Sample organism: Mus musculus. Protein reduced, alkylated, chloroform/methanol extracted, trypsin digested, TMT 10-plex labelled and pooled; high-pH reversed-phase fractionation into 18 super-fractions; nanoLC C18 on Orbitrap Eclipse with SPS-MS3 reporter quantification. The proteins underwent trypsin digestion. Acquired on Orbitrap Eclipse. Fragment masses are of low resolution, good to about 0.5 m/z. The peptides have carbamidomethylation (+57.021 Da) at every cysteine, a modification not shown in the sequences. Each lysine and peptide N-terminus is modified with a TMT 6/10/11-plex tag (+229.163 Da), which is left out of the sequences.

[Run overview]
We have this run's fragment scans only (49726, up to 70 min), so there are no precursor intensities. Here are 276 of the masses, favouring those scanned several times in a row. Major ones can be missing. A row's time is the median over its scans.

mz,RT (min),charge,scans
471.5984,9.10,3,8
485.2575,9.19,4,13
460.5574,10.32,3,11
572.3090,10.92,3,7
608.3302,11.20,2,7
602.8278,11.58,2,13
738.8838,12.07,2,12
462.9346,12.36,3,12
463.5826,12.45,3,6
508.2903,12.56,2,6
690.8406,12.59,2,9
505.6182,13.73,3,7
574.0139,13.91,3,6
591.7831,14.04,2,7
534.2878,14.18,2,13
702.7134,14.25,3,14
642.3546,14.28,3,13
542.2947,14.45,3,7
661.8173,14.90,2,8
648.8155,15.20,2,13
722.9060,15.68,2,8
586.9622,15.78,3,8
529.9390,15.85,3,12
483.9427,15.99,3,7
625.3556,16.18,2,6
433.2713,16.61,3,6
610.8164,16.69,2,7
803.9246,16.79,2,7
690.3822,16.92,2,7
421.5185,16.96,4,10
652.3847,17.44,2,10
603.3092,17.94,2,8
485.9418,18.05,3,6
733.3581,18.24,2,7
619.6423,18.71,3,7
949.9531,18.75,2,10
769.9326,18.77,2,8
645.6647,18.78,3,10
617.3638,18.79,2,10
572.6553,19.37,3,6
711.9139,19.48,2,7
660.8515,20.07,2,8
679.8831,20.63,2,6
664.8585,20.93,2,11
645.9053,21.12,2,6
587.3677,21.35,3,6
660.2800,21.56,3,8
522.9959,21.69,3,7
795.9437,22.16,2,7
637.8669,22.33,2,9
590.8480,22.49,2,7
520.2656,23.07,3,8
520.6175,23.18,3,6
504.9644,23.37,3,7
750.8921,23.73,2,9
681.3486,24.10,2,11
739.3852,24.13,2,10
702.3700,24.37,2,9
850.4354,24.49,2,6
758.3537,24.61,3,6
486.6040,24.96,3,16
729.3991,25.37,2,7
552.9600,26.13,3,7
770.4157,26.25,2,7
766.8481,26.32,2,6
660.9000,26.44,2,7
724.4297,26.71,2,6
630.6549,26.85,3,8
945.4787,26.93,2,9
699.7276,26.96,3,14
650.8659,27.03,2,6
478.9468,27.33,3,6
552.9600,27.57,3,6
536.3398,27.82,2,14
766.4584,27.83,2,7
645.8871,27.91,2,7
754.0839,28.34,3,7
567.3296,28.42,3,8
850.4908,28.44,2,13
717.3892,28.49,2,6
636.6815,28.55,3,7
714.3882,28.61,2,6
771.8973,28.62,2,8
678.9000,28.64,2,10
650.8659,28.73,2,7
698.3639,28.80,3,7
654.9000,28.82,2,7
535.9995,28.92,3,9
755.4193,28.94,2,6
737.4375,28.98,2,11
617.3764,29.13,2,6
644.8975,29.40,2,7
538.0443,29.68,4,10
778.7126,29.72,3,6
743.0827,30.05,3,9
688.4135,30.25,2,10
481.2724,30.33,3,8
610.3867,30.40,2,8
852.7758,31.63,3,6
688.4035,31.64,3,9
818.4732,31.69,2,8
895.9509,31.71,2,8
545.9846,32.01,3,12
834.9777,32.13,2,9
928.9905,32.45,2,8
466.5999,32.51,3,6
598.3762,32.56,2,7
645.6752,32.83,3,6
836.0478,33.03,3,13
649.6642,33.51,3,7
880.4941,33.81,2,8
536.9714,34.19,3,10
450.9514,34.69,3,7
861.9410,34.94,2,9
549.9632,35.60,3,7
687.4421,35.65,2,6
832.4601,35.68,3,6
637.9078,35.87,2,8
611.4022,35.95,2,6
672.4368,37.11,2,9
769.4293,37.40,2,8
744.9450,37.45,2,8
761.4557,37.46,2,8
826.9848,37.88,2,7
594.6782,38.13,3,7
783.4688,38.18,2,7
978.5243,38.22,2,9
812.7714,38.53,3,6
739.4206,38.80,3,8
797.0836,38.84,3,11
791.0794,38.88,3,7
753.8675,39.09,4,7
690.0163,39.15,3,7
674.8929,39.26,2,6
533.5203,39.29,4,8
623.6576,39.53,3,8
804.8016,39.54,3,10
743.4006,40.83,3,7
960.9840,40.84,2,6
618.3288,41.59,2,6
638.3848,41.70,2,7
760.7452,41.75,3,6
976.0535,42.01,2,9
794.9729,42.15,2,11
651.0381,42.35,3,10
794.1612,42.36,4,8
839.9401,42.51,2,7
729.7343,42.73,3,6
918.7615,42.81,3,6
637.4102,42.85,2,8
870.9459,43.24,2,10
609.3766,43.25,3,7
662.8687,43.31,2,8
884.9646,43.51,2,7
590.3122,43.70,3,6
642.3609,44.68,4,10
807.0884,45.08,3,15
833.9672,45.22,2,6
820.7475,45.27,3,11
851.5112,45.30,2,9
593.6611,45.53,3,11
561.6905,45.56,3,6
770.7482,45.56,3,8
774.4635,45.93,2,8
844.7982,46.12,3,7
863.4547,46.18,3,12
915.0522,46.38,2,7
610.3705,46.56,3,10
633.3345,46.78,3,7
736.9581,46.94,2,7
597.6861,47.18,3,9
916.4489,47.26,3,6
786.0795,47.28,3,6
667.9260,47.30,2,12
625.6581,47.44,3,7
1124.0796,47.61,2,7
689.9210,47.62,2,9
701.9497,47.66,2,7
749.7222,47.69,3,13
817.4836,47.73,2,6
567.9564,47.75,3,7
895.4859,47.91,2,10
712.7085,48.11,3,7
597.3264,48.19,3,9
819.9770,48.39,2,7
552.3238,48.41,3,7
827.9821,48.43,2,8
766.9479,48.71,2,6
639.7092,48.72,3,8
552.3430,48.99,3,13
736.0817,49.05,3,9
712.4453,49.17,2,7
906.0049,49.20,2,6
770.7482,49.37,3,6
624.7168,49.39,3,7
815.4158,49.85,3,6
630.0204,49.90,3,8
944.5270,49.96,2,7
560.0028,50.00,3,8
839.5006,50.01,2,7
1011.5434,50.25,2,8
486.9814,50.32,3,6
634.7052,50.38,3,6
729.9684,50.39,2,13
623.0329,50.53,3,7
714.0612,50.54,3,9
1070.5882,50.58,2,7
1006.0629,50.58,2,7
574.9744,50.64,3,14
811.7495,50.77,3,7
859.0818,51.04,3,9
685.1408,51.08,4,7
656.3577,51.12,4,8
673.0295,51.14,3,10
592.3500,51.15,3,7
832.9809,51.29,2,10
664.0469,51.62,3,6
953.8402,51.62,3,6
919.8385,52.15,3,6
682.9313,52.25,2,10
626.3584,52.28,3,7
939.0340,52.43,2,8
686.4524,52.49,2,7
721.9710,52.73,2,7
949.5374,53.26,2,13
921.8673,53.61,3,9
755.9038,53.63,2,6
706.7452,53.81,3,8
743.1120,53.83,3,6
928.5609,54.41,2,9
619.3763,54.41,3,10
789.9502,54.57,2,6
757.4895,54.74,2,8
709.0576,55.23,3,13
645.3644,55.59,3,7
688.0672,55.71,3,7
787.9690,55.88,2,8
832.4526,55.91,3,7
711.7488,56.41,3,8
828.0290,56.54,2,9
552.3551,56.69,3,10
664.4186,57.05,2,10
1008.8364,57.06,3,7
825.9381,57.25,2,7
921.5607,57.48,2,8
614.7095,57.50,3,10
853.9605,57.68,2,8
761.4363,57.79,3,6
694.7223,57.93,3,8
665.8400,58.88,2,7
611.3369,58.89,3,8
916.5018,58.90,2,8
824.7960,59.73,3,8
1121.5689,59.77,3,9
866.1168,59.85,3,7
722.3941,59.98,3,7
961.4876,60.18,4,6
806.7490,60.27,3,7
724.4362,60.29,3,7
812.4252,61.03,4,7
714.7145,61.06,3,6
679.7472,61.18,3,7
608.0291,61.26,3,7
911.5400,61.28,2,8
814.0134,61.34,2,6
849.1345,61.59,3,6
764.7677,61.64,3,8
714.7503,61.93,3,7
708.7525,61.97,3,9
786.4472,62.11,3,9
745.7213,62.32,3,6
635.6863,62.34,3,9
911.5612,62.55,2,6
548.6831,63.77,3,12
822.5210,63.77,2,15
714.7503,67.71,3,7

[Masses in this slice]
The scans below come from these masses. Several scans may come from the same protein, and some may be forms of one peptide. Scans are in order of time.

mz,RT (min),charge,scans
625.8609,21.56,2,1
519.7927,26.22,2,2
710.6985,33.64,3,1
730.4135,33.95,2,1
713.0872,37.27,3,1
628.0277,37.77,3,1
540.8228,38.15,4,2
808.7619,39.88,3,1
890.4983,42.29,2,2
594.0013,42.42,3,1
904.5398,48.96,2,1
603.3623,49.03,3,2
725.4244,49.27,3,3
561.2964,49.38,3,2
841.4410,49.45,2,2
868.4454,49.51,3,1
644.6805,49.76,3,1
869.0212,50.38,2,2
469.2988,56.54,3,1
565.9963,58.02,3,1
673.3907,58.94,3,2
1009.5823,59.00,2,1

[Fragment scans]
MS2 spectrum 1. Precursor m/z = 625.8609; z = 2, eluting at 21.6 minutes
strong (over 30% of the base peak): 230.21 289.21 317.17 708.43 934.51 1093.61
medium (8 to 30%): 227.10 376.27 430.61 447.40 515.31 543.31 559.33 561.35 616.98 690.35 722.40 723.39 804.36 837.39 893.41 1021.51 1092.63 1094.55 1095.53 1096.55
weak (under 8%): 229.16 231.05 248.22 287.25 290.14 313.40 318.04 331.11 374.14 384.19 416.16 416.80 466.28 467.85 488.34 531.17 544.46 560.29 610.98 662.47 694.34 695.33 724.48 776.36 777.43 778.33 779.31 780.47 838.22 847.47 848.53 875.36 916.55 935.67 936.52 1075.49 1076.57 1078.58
Assignment: SPEFNAK
Assignment confidence: secure
Next best: none close
Interpreted peaks: 289.21 is a1, 317.17 is b1, 376.27 is y1, 447.40 is y2, 467.85 is y6++, 515.31 is a3, 543.31 is b3, 544.46 is b3 isotope, 561.35 is y3, 616.98 is prec-H2O++, 690.35 is b4, 708.43 is y4, 804.36 is b5, 837.39 is y5, 838.22 is y5 isotope, 847.47 is a6, 875.36 is b6, 916.55 is y6-H2O, 934.51 is y6, 935.67 is y6 isotope

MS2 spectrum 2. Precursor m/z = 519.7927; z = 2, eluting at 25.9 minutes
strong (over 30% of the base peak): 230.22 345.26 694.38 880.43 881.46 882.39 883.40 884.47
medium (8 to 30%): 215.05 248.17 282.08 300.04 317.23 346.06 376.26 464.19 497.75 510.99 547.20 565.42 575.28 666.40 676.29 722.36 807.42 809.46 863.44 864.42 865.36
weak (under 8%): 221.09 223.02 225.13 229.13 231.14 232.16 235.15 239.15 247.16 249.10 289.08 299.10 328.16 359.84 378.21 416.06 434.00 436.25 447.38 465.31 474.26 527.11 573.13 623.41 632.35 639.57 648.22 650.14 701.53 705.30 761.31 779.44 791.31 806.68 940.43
Assignment: SFTELGR
Assignment confidence: secure
Next best: none close
Interpreted peaks: 215.05 is y2-NH3, 232.16 is y2, 317.23 is b1, 328.16 is y3-NH3, 345.26 is y3, 436.25 is a2, 464.19 is b2, 465.31 is b2 isotope, 474.26 is y4, 510.99 is prec-H2O++, 547.20 is b3-H2O, 565.42 is b3, 575.28 is y5, 676.29 is b4-H2O, 694.38 is b4, 705.30 is y6-NH3, 722.36 is y6, 779.44 is a5, 807.42 is b5, 864.42 is b6, 865.36 is b6 isotope

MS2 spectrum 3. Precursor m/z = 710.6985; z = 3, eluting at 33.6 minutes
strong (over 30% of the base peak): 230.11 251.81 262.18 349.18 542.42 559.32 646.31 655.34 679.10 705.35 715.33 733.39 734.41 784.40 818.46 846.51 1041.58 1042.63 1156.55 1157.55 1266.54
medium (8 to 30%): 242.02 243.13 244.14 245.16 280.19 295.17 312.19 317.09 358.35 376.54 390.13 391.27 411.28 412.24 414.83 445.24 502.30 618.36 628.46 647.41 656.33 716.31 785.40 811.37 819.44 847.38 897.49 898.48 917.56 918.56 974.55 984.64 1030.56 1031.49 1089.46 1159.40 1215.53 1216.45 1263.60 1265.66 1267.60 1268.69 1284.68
Assignment: SQGGSSLQDGSLELMVHR
Assignment confidence: secure
Next best: none close
Interpreted peaks: 251.81 is b3++, 295.17 is y2-NH3, 312.19 is y2, 317.09 is b1, 411.28 is y3, 445.24 is b2, 502.30 is b3, 542.42 is y4, 559.32 is b4, 618.36 is a5, 646.31 is b5, 647.41 is b5 isotope, 655.34 is y5, 656.33 is y5 isotope, 715.33 is b6-H2O, 733.39 is b6, 734.41 is b6 isotope, 784.40 is y6, 785.40 is y6 isotope, 846.51 is b7, 847.38 is b7 isotope, 897.49 is y7, 898.48 is y7 isotope, 974.55 is b8, 984.64 is y8, 1041.58 is y9, 1042.63 is y9 isotope, 1089.46 is b9, 1156.55 is y10, 1157.55 is y10 isotope, 1284.68 is y11

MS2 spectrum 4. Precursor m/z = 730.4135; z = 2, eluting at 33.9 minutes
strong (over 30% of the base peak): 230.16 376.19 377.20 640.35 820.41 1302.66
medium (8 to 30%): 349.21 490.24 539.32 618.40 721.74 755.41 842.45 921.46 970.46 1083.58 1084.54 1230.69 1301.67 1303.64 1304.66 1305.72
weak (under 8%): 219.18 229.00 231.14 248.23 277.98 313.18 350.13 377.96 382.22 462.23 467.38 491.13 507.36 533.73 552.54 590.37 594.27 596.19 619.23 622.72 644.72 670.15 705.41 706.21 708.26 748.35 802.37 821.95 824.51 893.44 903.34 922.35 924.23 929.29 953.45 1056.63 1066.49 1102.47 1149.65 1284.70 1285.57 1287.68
Assignment: FLQSDTYK
Assignment confidence: secure
Next best: none close
Interpreted peaks: 349.21 is a1, 376.19 is y1, 377.20 is b1, 462.23 is a2, 490.24 is b2, 491.13 is b2 isotope, 539.32 is y2, 590.37 is a3, 618.40 is b3, 619.23 is b3 isotope, 640.35 is y3, 705.41 is b4, 755.41 is y4, 802.37 is b5-H2O, 820.41 is b5, 824.51 is y5-H2O, 842.45 is y5, 893.44 is a6, 903.34 is b6-H2O, 921.46 is b6, 922.35 is b6 isotope, 953.45 is y6-NH3, 970.46 is y6, 1083.58 is y7, 1084.54 is b7

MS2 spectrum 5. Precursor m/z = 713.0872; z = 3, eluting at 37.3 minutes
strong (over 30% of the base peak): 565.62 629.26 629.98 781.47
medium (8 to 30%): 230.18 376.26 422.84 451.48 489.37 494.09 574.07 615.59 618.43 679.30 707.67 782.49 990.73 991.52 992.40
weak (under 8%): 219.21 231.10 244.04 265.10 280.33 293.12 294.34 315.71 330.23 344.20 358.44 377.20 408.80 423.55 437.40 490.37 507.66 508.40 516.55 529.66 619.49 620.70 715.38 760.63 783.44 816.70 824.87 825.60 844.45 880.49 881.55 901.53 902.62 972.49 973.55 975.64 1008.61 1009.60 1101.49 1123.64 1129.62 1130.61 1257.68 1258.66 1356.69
Assignment: KAGEGLDQVYELK
Assignment confidence: secure
Next best: none close
Interpreted peaks: 294.34 is b1++, 376.26 is y1, 377.20 is y1 isotope, 422.84 is b4++, 451.48 is b5++, 489.37 is y2, 490.37 is y2 isotope, 565.62 is b7++, 618.43 is y3, 619.49 is y3 isotope, 629.26 is b8++, 679.30 is b9++, 760.63 is b10++, 781.47 is y4, 782.49 is y4 isotope, 824.87 is b11++, 844.45 is b4, 880.49 is y5, 901.53 is b5, 902.62 is b5 isotope, 991.52 is y6-NH3, 1008.61 is y6, 1009.60 is y6 isotope, 1123.64 is y7, 1129.62 is b7, 1130.61 is b7 isotope, 1257.68 is b8, 1258.66 is b8 isotope, 1356.69 is b9

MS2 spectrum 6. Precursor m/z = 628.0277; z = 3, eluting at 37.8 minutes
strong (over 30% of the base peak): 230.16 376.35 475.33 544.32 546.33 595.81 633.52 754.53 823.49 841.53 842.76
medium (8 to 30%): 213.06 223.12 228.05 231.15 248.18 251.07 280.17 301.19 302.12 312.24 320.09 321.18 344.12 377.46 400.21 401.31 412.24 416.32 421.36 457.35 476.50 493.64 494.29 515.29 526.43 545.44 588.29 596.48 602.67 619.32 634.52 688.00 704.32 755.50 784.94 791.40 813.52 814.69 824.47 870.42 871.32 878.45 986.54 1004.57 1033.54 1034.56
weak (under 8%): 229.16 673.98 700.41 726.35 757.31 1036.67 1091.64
Assignment: NLSPLSYSSASAVK
Assignment confidence: secure
Next best: none close
Interpreted peaks: 344.12 is b1, 376.35 is y1, 377.46 is y1 isotope, 457.35 is b2, 475.33 is y2, 476.50 is y2 isotope, 544.32 is b3, 545.44 is b3 isotope, 546.33 is y3 or b8++, 633.52 is y4, 634.52 is y4 isotope, 704.32 is y5 or b12++, 726.35 is a5, 754.53 is b5, 755.50 is b5 isotope, 791.40 is y6, 813.52 is a6, 823.49 is b6-H2O, 824.47 is b6-H2O isotope, 841.53 is b6, 878.45 is y7, 1004.57 is b7, 1091.64 is b8

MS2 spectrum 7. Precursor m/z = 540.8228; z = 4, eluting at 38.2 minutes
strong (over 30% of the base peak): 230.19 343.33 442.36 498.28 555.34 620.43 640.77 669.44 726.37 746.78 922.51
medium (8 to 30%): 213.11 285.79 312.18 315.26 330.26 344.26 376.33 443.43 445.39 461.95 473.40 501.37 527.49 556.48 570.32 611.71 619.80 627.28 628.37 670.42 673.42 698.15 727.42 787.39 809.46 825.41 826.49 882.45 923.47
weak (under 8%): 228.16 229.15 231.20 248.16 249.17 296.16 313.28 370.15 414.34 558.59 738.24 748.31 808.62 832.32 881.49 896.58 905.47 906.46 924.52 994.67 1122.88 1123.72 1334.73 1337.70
Assignment: IVLNPDKPVVEWHR
Assignment confidence: secure
Next best: none close
Interpreted peaks: 312.18 is y2, 315.26 is a1, 343.33 is b1, 414.34 is a2, 442.36 is b2, 443.43 is b2 isotope, 461.95 is y7++, 498.28 is y3, 527.49 is a3, 555.34 is b3, 556.48 is b3 isotope, 619.80 is b7++, 627.28 is y4, 640.77 is y8++, 669.44 is b4, 670.42 is b4 isotope, 698.15 is y9++, 726.37 is y5, 727.42 is y5 isotope, 746.78 is y10++, 825.41 is y6, 826.49 is y6 isotope, 881.49 is b6, 905.47 is y7-NH3, 922.51 is y7, 923.47 is y7 isotope

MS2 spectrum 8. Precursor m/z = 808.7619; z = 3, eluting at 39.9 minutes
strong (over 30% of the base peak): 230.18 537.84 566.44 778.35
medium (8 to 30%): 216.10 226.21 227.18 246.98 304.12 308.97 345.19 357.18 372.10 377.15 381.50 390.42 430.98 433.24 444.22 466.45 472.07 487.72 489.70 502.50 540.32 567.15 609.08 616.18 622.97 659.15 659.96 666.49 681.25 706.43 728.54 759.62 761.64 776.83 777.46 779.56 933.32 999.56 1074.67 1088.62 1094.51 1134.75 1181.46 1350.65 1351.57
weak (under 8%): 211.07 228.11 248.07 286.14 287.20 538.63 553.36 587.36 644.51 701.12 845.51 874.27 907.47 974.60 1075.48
Assignment: GKPFADGISWEPQYNTR
Assignment confidence: secure
Next best: none close
Interpreted peaks: 287.20 is b1, 390.42 is y3, 537.84 is b6++, 553.36 is y4, 566.44 is b7++, 622.97 is b8++, 644.51 is b2, 666.49 is b9++, 681.25 is y5, 759.62 is b10++, 778.35 is y6, 907.47 is y7, 1074.67 is b6, 1075.48 is b6 isotope, 1350.65 is y11

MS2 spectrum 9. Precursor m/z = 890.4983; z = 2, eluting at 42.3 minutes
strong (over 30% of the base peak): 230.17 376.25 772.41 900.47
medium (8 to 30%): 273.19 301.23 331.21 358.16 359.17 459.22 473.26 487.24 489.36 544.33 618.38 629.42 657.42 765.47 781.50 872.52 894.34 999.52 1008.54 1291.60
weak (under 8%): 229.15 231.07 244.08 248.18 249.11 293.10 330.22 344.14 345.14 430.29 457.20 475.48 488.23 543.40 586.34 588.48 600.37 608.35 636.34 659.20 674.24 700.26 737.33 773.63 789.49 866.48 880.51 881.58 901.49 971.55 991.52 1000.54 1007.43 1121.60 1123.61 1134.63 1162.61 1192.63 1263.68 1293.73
Relative to scan 5, the neutral mass is about 357.26 Da lighter. Recurring here: that scan's y1, y2, y3, y4, y5, y6 and y7. Shifted by that mass: that scan's b4 to 487.24 (b3 here), b5 to 544.33 (b4 here), b7 to 772.41 (b6 here), b8 to 900.47 (b7 here), b9 to 999.52 (b8 here).
Assignment: AGEGLDQVYELK
Assignment confidence: secure
Next best: none close
Interpreted peaks: 273.19 is a1, 301.23 is b1, 330.22 is a2, 358.16 is b2, 376.25 is y1, 459.22 is a3, 487.24 is b3, 488.23 is b3 isotope, 489.36 is y2, 544.33 is b4, 600.37 is y3-H2O, 618.38 is y3, 629.42 is a5, 657.42 is b5, 772.41 is b6, 781.50 is y4, 880.51 is y5, 900.47 is b7, 901.49 is b7 isotope, 971.55 is a8, 991.52 is y6-NH3, 999.52 is b8, 1000.54 is b8 isotope, 1008.54 is y6, 1123.61 is y7, 1134.63 is a9, 1162.61 is b9, 1263.68 is a10, 1291.60 is b10, 1293.73 is y9

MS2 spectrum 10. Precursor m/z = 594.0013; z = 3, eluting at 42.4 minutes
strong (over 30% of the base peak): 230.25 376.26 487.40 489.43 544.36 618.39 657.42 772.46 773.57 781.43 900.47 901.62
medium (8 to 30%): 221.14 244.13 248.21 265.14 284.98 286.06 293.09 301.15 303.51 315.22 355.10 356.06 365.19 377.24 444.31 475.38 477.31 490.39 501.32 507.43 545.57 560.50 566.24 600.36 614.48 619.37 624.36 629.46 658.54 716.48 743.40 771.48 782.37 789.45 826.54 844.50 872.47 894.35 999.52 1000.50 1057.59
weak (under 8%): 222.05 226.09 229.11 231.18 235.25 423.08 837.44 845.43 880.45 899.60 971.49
Same neutral mass as scan 9, at another charge and at about the same time. Recurring here: scan 9's b6, b7, b8, y1, y2, y3, y4 and y5.
Assignment: AGEGLDQVYELK
Assignment confidence: secure
Next best: none close
Interpreted peaks: 301.15 is b1, 376.26 is y1, 377.24 is y1 isotope, 487.40 is b3, 489.43 is y2, 490.39 is y2 isotope, 544.36 is b4, 618.39 is y3, 619.37 is y3 isotope, 657.42 is b5, 658.54 is b5 isotope, 772.46 is b6, 773.57 is b6 isotope, 781.43 is y4, 782.37 is y4 isotope, 880.45 is y5, 900.47 is b7, 901.62 is b7 isotope, 999.52 is b8, 1000.50 is b8 isotope

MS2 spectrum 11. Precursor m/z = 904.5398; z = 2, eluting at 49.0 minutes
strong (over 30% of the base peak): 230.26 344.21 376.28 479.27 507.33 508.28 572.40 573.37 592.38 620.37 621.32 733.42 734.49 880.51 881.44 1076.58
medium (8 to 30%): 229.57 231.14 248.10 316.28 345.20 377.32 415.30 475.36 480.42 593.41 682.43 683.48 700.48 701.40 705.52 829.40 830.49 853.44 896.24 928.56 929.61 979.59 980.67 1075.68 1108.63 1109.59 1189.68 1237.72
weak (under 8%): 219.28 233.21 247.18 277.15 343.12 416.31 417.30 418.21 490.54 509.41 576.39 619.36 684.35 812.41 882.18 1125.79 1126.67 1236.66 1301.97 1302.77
Assignment: NYIIFVEQPVK
Assignment confidence: secure
Next best: none close
Interpreted peaks: 316.28 is a1, 344.21 is b1, 376.28 is y1, 377.32 is y1 isotope, 415.30 is y5++, 475.36 is y2, 479.27 is a2, 507.33 is b2, 572.40 is y3, 573.37 is y3 isotope, 592.38 is a3, 620.37 is b3, 682.43 is y4-H2O, 683.48 is y4-NH3, 684.35 is y4-NH3 isotope, 700.48 is y4, 705.52 is a4, 733.42 is b4, 812.41 is y5-NH3, 829.40 is y5, 880.51 is b5, 928.56 is y6, 979.59 is b6, 1075.68 is y7, 1108.63 is b7, 1236.66 is b8

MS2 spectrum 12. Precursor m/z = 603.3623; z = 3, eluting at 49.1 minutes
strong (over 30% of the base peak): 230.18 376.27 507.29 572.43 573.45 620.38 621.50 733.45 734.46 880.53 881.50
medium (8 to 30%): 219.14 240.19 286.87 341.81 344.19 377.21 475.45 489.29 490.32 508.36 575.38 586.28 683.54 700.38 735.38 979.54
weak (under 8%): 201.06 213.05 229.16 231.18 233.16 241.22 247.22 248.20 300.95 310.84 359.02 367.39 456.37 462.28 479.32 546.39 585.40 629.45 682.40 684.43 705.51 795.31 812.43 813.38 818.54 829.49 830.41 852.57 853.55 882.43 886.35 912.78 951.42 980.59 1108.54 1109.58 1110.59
Same neutral mass as scan 11, in a different charge state and at about the same time. The peaks in common include scan 11's b5, b6, b7, y1, y2, y3, y4 and y5.
Assignment: NYIIFVEQPVK
Assignment confidence: secure
Next best: none close
Interpreted peaks: 286.87 is y3++, 344.19 is b1, 376.27 is y1, 377.21 is y1 isotope, 475.45 is y2, 479.32 is a2, 489.29 is b2-H2O, 490.32 is b6++ or b2-NH3, 507.29 is b2, 508.36 is b2 isotope, 572.43 is y3, 573.45 is y3 isotope, 620.38 is b3, 683.54 is y4-NH3, 684.43 is y4-NH3 isotope, 700.38 is y4, 705.51 is a4, 733.45 is b4, 734.46 is b4 isotope, 829.49 is y5, 880.53 is b5, 881.50 is b5 isotope, 979.54 is b6, 980.59 is b6 isotope, 1108.54 is b7

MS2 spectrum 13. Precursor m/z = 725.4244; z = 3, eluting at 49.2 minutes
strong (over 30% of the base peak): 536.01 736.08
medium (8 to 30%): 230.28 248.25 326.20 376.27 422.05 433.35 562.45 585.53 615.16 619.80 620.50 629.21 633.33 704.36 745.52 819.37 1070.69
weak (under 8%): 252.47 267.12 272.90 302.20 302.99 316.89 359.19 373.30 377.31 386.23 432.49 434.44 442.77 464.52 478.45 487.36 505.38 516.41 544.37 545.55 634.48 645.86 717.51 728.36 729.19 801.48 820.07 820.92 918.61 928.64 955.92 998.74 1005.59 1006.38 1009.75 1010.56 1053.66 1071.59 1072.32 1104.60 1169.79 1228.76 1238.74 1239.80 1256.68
Assignment: RFVLPLDVSVDAAEGK
Assignment confidence: secure
Next best: none close
Interpreted peaks: 316.89 is b3++, 373.30 is b4++, 376.27 is y1, 377.31 is y1 isotope, 386.23 is b1, 422.05 is b5++, 433.35 is y2, 434.44 is y2 isotope, 478.45 is b6++, 505.38 is a2, 516.41 is b2-NH3, 536.01 is b7++, 562.45 is y3, 585.53 is b8++, 629.21 is b9++, 633.33 is y4, 634.48 is y4 isotope, 704.36 is y5, 717.51 is a4, 736.08 is b11++, 745.52 is b4, 819.37 is y6, 918.61 is y7, 1005.59 is y8, 1053.66 is b7-NH3, 1070.69 is b7, 1071.59 is b7 isotope, 1104.60 is y9, 1169.79 is b8, 1238.74 is b9-H2O, 1256.68 is b9

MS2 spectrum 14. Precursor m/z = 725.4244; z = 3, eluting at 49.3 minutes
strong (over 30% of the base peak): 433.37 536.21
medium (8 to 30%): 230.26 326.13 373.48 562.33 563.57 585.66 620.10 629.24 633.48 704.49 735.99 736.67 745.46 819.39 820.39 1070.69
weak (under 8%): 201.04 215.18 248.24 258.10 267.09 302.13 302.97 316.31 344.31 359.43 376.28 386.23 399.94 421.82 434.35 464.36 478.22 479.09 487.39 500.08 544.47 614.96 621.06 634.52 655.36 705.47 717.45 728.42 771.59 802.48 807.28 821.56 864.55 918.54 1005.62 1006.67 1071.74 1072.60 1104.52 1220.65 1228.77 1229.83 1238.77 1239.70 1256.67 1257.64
The same precursor as scan 13 and at about the same time. Shared peaks include that scan's y1, y2, y3, y4, y5, y6, y7 and y8.
Assignment: RFVLPLDVSVDAAEGK
Assignment confidence: secure
Next best: none close
Interpreted peaks: 373.48 is b4++, 376.28 is y1, 386.23 is b1, 421.82 is b5++, 433.37 is y2, 434.35 is y2 isotope, 536.21 is b7++, 562.33 is y3, 585.66 is b8++, 620.10 is b9-H2O++, 629.24 is b9++, 633.48 is y4, 634.52 is y4 isotope, 704.49 is y5, 705.47 is y5 isotope, 735.99 is b11++, 745.46 is b4, 771.59 is b12++, 802.48 is y6-NH3, 819.39 is y6, 820.39 is y6 isotope, 918.54 is y7, 1005.62 is y8, 1006.67 is y8 isotope, 1070.69 is b7, 1071.74 is b7 isotope, 1238.77 is b9-H2O, 1239.70 is b9-H2O isotope

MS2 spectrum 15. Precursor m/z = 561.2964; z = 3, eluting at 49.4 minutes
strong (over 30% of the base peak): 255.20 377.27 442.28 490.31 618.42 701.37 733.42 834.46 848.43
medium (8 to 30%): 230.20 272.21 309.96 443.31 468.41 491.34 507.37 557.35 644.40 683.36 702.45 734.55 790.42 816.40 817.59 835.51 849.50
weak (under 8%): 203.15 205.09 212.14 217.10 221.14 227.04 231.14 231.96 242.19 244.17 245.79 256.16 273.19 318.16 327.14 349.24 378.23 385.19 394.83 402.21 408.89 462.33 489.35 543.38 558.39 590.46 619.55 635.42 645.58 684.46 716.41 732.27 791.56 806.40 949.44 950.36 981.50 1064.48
Assignment: FLQDTFGSDGLPR
Assignment confidence: secure
Next best: none close
Interpreted peaks: 255.20 is y2-NH3, 272.21 is y2, 309.96 is b3++, 349.24 is a1, 377.27 is b1, 378.23 is b1 isotope, 385.19 is y3, 442.28 is y4, 443.31 is y4 isotope, 462.33 is a2, 490.31 is b2, 557.35 is y5, 558.39 is y5 isotope, 590.46 is a3, 618.42 is b3, 619.55 is b3 isotope, 644.40 is y6, 645.58 is y6 isotope, 683.36 is y7-H2O, 684.46 is y7-H2O isotope, 701.37 is y7, 702.45 is y7 isotope, 716.41 is b4-NH3, 733.42 is b4, 734.55 is b4 isotope, 816.40 is b5-H2O, 817.59 is b5-H2O isotope, 834.46 is b5, 835.51 is b5 isotope, 848.43 is y8, 849.50 is y8 isotope, 949.44 is y9, 950.36 is y9 isotope, 981.50 is b6, 1064.48 is y10

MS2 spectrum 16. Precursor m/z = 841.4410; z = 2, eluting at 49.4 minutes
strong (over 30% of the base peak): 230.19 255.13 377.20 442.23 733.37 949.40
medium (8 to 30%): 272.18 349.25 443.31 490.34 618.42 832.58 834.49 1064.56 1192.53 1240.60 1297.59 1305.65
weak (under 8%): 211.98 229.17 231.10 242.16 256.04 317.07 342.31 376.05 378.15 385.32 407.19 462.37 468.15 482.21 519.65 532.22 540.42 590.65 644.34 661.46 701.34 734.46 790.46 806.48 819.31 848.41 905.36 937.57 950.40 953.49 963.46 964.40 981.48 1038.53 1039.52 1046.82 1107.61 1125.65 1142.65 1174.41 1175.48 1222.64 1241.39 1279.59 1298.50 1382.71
The same neutral mass as scan 15, at another charge and at about the same time. The peaks in common include scan 15's y2, y3, y4, y6, y7, y8, y9 and y10.
Assignment: FLQDTFGSDGLPR
Assignment confidence: secure
Next best: none close
Interpreted peaks: 255.13 is y2-NH3, 272.18 is y2, 349.25 is a1, 377.20 is b1, 378.15 is b1 isotope, 385.32 is y3, 442.23 is y4, 443.31 is y4 isotope, 462.37 is a2, 490.34 is b2, 618.42 is b3, 644.34 is y6, 701.34 is y7, 733.37 is b4, 734.46 is b4 isotope, 806.48 is a5, 832.58 is prec-H2O++, 834.49 is b5, 848.41 is y8, 949.40 is y9, 950.40 is y9 isotope, 953.49 is a6, 963.46 is b6-H2O, 981.48 is b6, 1038.53 is b7, 1039.52 is b7 isotope, 1064.56 is y10, 1107.61 is b8-H2O, 1125.65 is b8, 1175.48 is y11-NH3, 1192.53 is y11, 1222.64 is b9-H2O, 1240.60 is b9, 1279.59 is b10-H2O, 1297.59 is b10, 1298.50 is b10 isotope, 1305.65 is y12, 1382.71 is a11

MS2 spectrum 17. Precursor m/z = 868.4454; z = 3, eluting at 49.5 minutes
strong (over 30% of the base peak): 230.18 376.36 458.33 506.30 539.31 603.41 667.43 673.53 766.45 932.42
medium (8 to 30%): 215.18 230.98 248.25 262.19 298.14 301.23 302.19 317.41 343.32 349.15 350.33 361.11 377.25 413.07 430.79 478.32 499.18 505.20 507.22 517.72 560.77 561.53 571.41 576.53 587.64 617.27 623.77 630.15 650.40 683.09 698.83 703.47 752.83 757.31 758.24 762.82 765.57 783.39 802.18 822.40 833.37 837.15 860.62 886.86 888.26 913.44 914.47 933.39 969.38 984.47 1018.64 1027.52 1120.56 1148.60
Assignment: FEPPTMTDNTNVNFVQYK
Assignment confidence: secure
Next best: none close
Interpreted peaks: 376.36 is y1, 478.32 is a2, 506.30 is b2, 507.22 is b2 isotope, 539.31 is y2, 603.41 is b3, 650.40 is y3-NH3, 667.43 is y3, 673.53 is b10-H2O++, 766.45 is y4, 783.39 is b5-H2O, 913.44 is y5, 932.42 is b6, 933.39 is b6 isotope, 1027.52 is y6, 1120.56 is a8, 1148.60 is b8

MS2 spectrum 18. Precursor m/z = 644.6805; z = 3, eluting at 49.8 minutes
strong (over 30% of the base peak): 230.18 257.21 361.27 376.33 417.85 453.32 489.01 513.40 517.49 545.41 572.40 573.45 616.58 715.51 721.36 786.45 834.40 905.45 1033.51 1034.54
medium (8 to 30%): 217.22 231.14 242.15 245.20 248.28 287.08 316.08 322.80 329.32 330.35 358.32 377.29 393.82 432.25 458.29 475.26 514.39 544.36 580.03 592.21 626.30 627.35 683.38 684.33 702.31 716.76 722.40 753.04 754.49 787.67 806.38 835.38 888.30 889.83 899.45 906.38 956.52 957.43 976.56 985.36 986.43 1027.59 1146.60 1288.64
Assignment: MACEIAAGLAAMHK
Assignment confidence: secure
Next best: none close
Interpreted peaks: 257.21 is y2++, 322.80 is y3++, 358.32 is y1-H2O or y4++, 361.27 is b1, 376.33 is y1, 377.29 is y1 isotope, 393.82 is y5++, 417.85 is b5++, 432.25 is b2, 489.01 is b7++, 513.40 is y2, 517.49 is b8++, 592.21 is b3, 626.30 is y3-H2O, 715.51 is y4, 721.36 is b4, 722.40 is b4 isotope, 786.45 is y5, 834.40 is b5, 835.38 is b5 isotope, 899.45 is y6, 905.45 is b6, 906.38 is b6 isotope, 956.52 is y7, 957.43 is y7 isotope, 976.56 is b7, 1027.59 is y8, 1033.51 is b8, 1034.54 is b8 isotope, 1146.60 is b9, 1288.64 is b11

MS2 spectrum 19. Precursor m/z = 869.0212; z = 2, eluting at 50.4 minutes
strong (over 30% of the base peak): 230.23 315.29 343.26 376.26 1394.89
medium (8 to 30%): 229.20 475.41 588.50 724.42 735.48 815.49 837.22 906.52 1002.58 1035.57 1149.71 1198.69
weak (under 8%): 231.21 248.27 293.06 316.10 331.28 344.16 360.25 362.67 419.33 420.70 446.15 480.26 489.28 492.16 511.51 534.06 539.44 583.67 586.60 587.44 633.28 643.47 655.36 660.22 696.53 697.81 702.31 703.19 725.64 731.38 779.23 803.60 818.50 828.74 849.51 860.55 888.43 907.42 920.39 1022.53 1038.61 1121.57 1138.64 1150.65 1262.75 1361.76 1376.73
Assignment: LPVYEGNFIVK
Assignment confidence: secure
Next best: none close
Interpreted peaks: 315.29 is a1, 343.26 is b1, 376.26 is y1, 475.41 is y2, 511.51 is a3, 539.44 is b3, 588.50 is y3, 702.31 is b4, 703.19 is b4 isotope, 735.48 is y4, 849.51 is y5, 888.43 is b6, 906.52 is y6, 907.42 is y6 isotope, 1002.58 is b7, 1035.57 is y7, 1149.71 is b8, 1150.65 is b8 isotope, 1198.69 is y8, 1262.75 is b9, 1361.76 is b10, 1376.73 is y10-H2O, 1394.89 is y10

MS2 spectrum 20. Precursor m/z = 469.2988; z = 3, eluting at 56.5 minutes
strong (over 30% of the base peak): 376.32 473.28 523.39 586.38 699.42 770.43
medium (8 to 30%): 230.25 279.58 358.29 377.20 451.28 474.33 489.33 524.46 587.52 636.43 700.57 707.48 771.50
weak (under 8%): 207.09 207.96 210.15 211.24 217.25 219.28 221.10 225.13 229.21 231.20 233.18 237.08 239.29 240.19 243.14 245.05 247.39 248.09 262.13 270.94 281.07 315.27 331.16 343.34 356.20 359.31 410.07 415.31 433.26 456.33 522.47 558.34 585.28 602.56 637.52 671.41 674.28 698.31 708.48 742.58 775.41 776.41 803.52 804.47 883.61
Assignment: QDILAIFK
Assignment confidence: secure
Next best: none close
Interpreted peaks: 358.29 is b1, 376.32 is y1, 377.20 is y1 isotope, 473.28 is b2, 474.33 is b2 isotope, 523.39 is y2, 524.46 is y2 isotope, 558.34 is a3, 586.38 is b3, 587.52 is b3 isotope, 636.43 is y3, 637.52 is y3 isotope, 699.42 is b4, 700.57 is b4 isotope, 707.48 is y4, 708.48 is y4 isotope, 770.43 is b5, 771.50 is b5 isotope, 883.61 is b6

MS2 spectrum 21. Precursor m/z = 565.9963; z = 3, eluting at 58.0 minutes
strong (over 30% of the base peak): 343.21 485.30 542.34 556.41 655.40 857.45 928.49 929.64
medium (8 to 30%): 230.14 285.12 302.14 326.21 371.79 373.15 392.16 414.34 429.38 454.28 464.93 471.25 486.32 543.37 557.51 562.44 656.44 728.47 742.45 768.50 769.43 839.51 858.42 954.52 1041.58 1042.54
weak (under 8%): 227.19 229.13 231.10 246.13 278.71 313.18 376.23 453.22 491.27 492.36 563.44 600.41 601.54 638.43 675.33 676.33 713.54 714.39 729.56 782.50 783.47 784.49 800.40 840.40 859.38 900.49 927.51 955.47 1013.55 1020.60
Assignment: LAAAWDALIAQPAR
Assignment confidence: secure
Next best: none close
Interpreted peaks: 229.13 is y2-NH3, 246.13 is y2, 326.21 is y3-NH3, 343.21 is y3 or b1, 371.79 is b5++, 414.34 is b2, 429.38 is b6++, 453.22 is y4-H2O, 454.28 is y4-NH3, 464.93 is b7++, 471.25 is y4, 485.30 is b3, 486.32 is b3 isotope, 542.34 is y5, 543.37 is y5 isotope, 556.41 is b4, 557.51 is b4 isotope, 638.43 is y6-NH3, 655.40 is y6, 656.44 is y6 isotope, 742.45 is b5, 768.50 is y7, 769.43 is y7 isotope, 839.51 is y8 or b6-H2O, 857.45 is b6, 858.42 is b6 isotope, 928.49 is b7, 929.64 is b7 isotope, 954.52 is y9, 955.47 is y9 isotope, 1041.58 is b8, 1042.54 is b8 isotope

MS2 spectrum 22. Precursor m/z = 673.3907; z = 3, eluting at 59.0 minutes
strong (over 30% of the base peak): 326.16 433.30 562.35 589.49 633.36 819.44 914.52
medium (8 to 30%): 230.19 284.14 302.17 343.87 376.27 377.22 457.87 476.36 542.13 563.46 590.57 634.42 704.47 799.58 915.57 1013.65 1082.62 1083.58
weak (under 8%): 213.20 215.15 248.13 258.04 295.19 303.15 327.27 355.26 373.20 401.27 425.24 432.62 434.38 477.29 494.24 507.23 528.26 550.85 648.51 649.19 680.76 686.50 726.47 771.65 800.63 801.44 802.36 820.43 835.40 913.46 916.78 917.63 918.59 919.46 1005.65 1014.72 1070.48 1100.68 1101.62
Relative to scan 13, the neutral mass is about 156.10 Da lighter. The peaks in common include scan 13's y1, y2, y3, y4, y5, y6, y7 and y8. Moved by the same mass, divided by the ion's charge: scan 13's b4 to 589.49 (b3 here), b7 to 914.52 (b6 here), b7++ to 457.87 (b6++ here), b8 to 1013.65 (b7 here), b8++ to 507.23 (b7++ here).
Assignment: FVLPLDVSVDAAEGK
Assignment confidence: secure
Next best: none close
Interpreted peaks: 343.87 is b4++ or y5-H2O++, 376.27 is y1, 377.22 is b1, 433.30 is y2, 434.38 is y2 isotope, 457.87 is b6++, 476.36 is b2, 477.29 is b2 isotope, 494.24 is y8-H2O++, 507.23 is b7++, 542.13 is b8-H2O++, 550.85 is b8++, 562.35 is y3, 563.46 is y3 isotope, 589.49 is b3, 590.57 is b3 isotope, 633.36 is y4, 634.42 is y4 isotope, 704.47 is y5, 799.58 is b5, 800.63 is b5 isotope, 819.44 is y6, 820.43 is y6 isotope, 914.52 is b6, 915.57 is b6 isotope, 918.59 is y7, 919.46 is y7 isotope, 1005.65 is y8, 1013.65 is b7, 1014.72 is b7 isotope, 1082.62 is b8-H2O, 1083.58 is b8-H2O isotope, 1100.68 is b8, 1101.62 is b8 isotope

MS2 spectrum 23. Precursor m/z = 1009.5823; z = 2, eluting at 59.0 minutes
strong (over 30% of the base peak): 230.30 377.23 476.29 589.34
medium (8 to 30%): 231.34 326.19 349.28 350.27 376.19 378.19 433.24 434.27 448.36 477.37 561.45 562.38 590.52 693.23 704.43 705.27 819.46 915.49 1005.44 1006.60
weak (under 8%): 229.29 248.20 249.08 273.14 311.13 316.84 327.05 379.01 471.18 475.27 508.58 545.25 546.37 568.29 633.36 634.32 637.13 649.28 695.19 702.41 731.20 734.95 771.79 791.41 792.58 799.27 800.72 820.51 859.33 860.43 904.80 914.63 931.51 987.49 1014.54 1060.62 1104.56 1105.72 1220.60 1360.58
The same neutral mass as scan 22, in a different charge state and at about the same time. The peaks in common include that scan's b3, b6, y1, y2, y4, y5, y6 and y8.
Assignment: FVLPLDVSVDAAEGK
Assignment confidence: secure
Next best: none close
Interpreted peaks: 349.28 is a1, 376.19 is y1, 377.23 is b1, 378.19 is b1 isotope, 433.24 is y2, 434.27 is y2 isotope, 448.36 is a2, 476.29 is b2, 477.37 is b2 isotope, 545.25 is y3-NH3, 561.45 is a3, 589.34 is b3, 590.52 is b3 isotope, 633.36 is y4, 704.43 is y5, 705.27 is y5 isotope, 819.46 is y6, 914.63 is b6, 987.49 is y8-H2O, 1005.44 is y8, 1006.60 is y8 isotope, 1104.56 is y9

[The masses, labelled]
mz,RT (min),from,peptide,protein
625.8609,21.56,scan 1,SPEFNAK,Man2b1
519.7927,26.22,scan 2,SFTELGR,Bco2
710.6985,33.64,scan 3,SQGGSSLQDGSLELMVHR,Man2b1
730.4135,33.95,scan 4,FLQSDTYK,Bco2
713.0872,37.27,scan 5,KAGEGLDQVYELK,Bco2
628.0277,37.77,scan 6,NLSPLSYSSASAVK,Bco2
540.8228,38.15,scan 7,IVLNPDKPVVEWHR,Adpgk
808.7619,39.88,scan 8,GKPFADGISWEPQYNTR,Bco2
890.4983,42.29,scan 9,AGEGLDQVYELK,Bco2
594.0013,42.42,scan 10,AGEGLDQVYELK,Bco2
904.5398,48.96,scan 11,NYIIFVEQPVK,Bco2
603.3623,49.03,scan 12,NYIIFVEQPVK,Bco2
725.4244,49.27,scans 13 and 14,RFVLPLDVSVDAAEGK,Bco2
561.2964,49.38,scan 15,FLQDTFGSDGLPR,Man2b1
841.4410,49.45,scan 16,FLQDTFGSDGLPR,Man2b1
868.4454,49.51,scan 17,FEPPTMTDNTNVNFVQYK,Bco2
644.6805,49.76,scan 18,MACEIAAGLAAMHK,Lmtk2
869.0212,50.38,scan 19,LPVYEGNFIVK,Man2b1
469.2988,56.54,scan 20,QDILAIFK,Arfgap3
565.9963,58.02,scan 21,LAAAWDALIAQPAR,Adpgk
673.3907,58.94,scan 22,FVLPLDVSVDAAEGK,Bco2
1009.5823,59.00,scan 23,FVLPLDVSVDAAEGK,Bco2

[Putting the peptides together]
- Scans 1, 3, 15, 16 and 19: 4 peptides of Lysosomal alpha-mannosidase (Man2b1, O09159). These scans cover residues 178-190, 284-290, 528-538 and 799-816 of its 1013 residues.
- Scans 2, 4, 5, 6, 8, 9, 10, 11, 12, 13, 14, 17, 22 and 23: 10 peptides of Carotenoid-cleaving dioxygenase, mitochondrial (Bco2, Q99NF1). These scans cover residues 82-89, 122-139, 246-256, 269-285, 344-356, 363-392 and 508-514 of its 532 residues.
- Scans 7 and 21: 2 peptides of ADP-dependent glucokinase (Adpgk, Q8VDL4). These scans cover residues 57-70 and 444-457 of its 496 residues.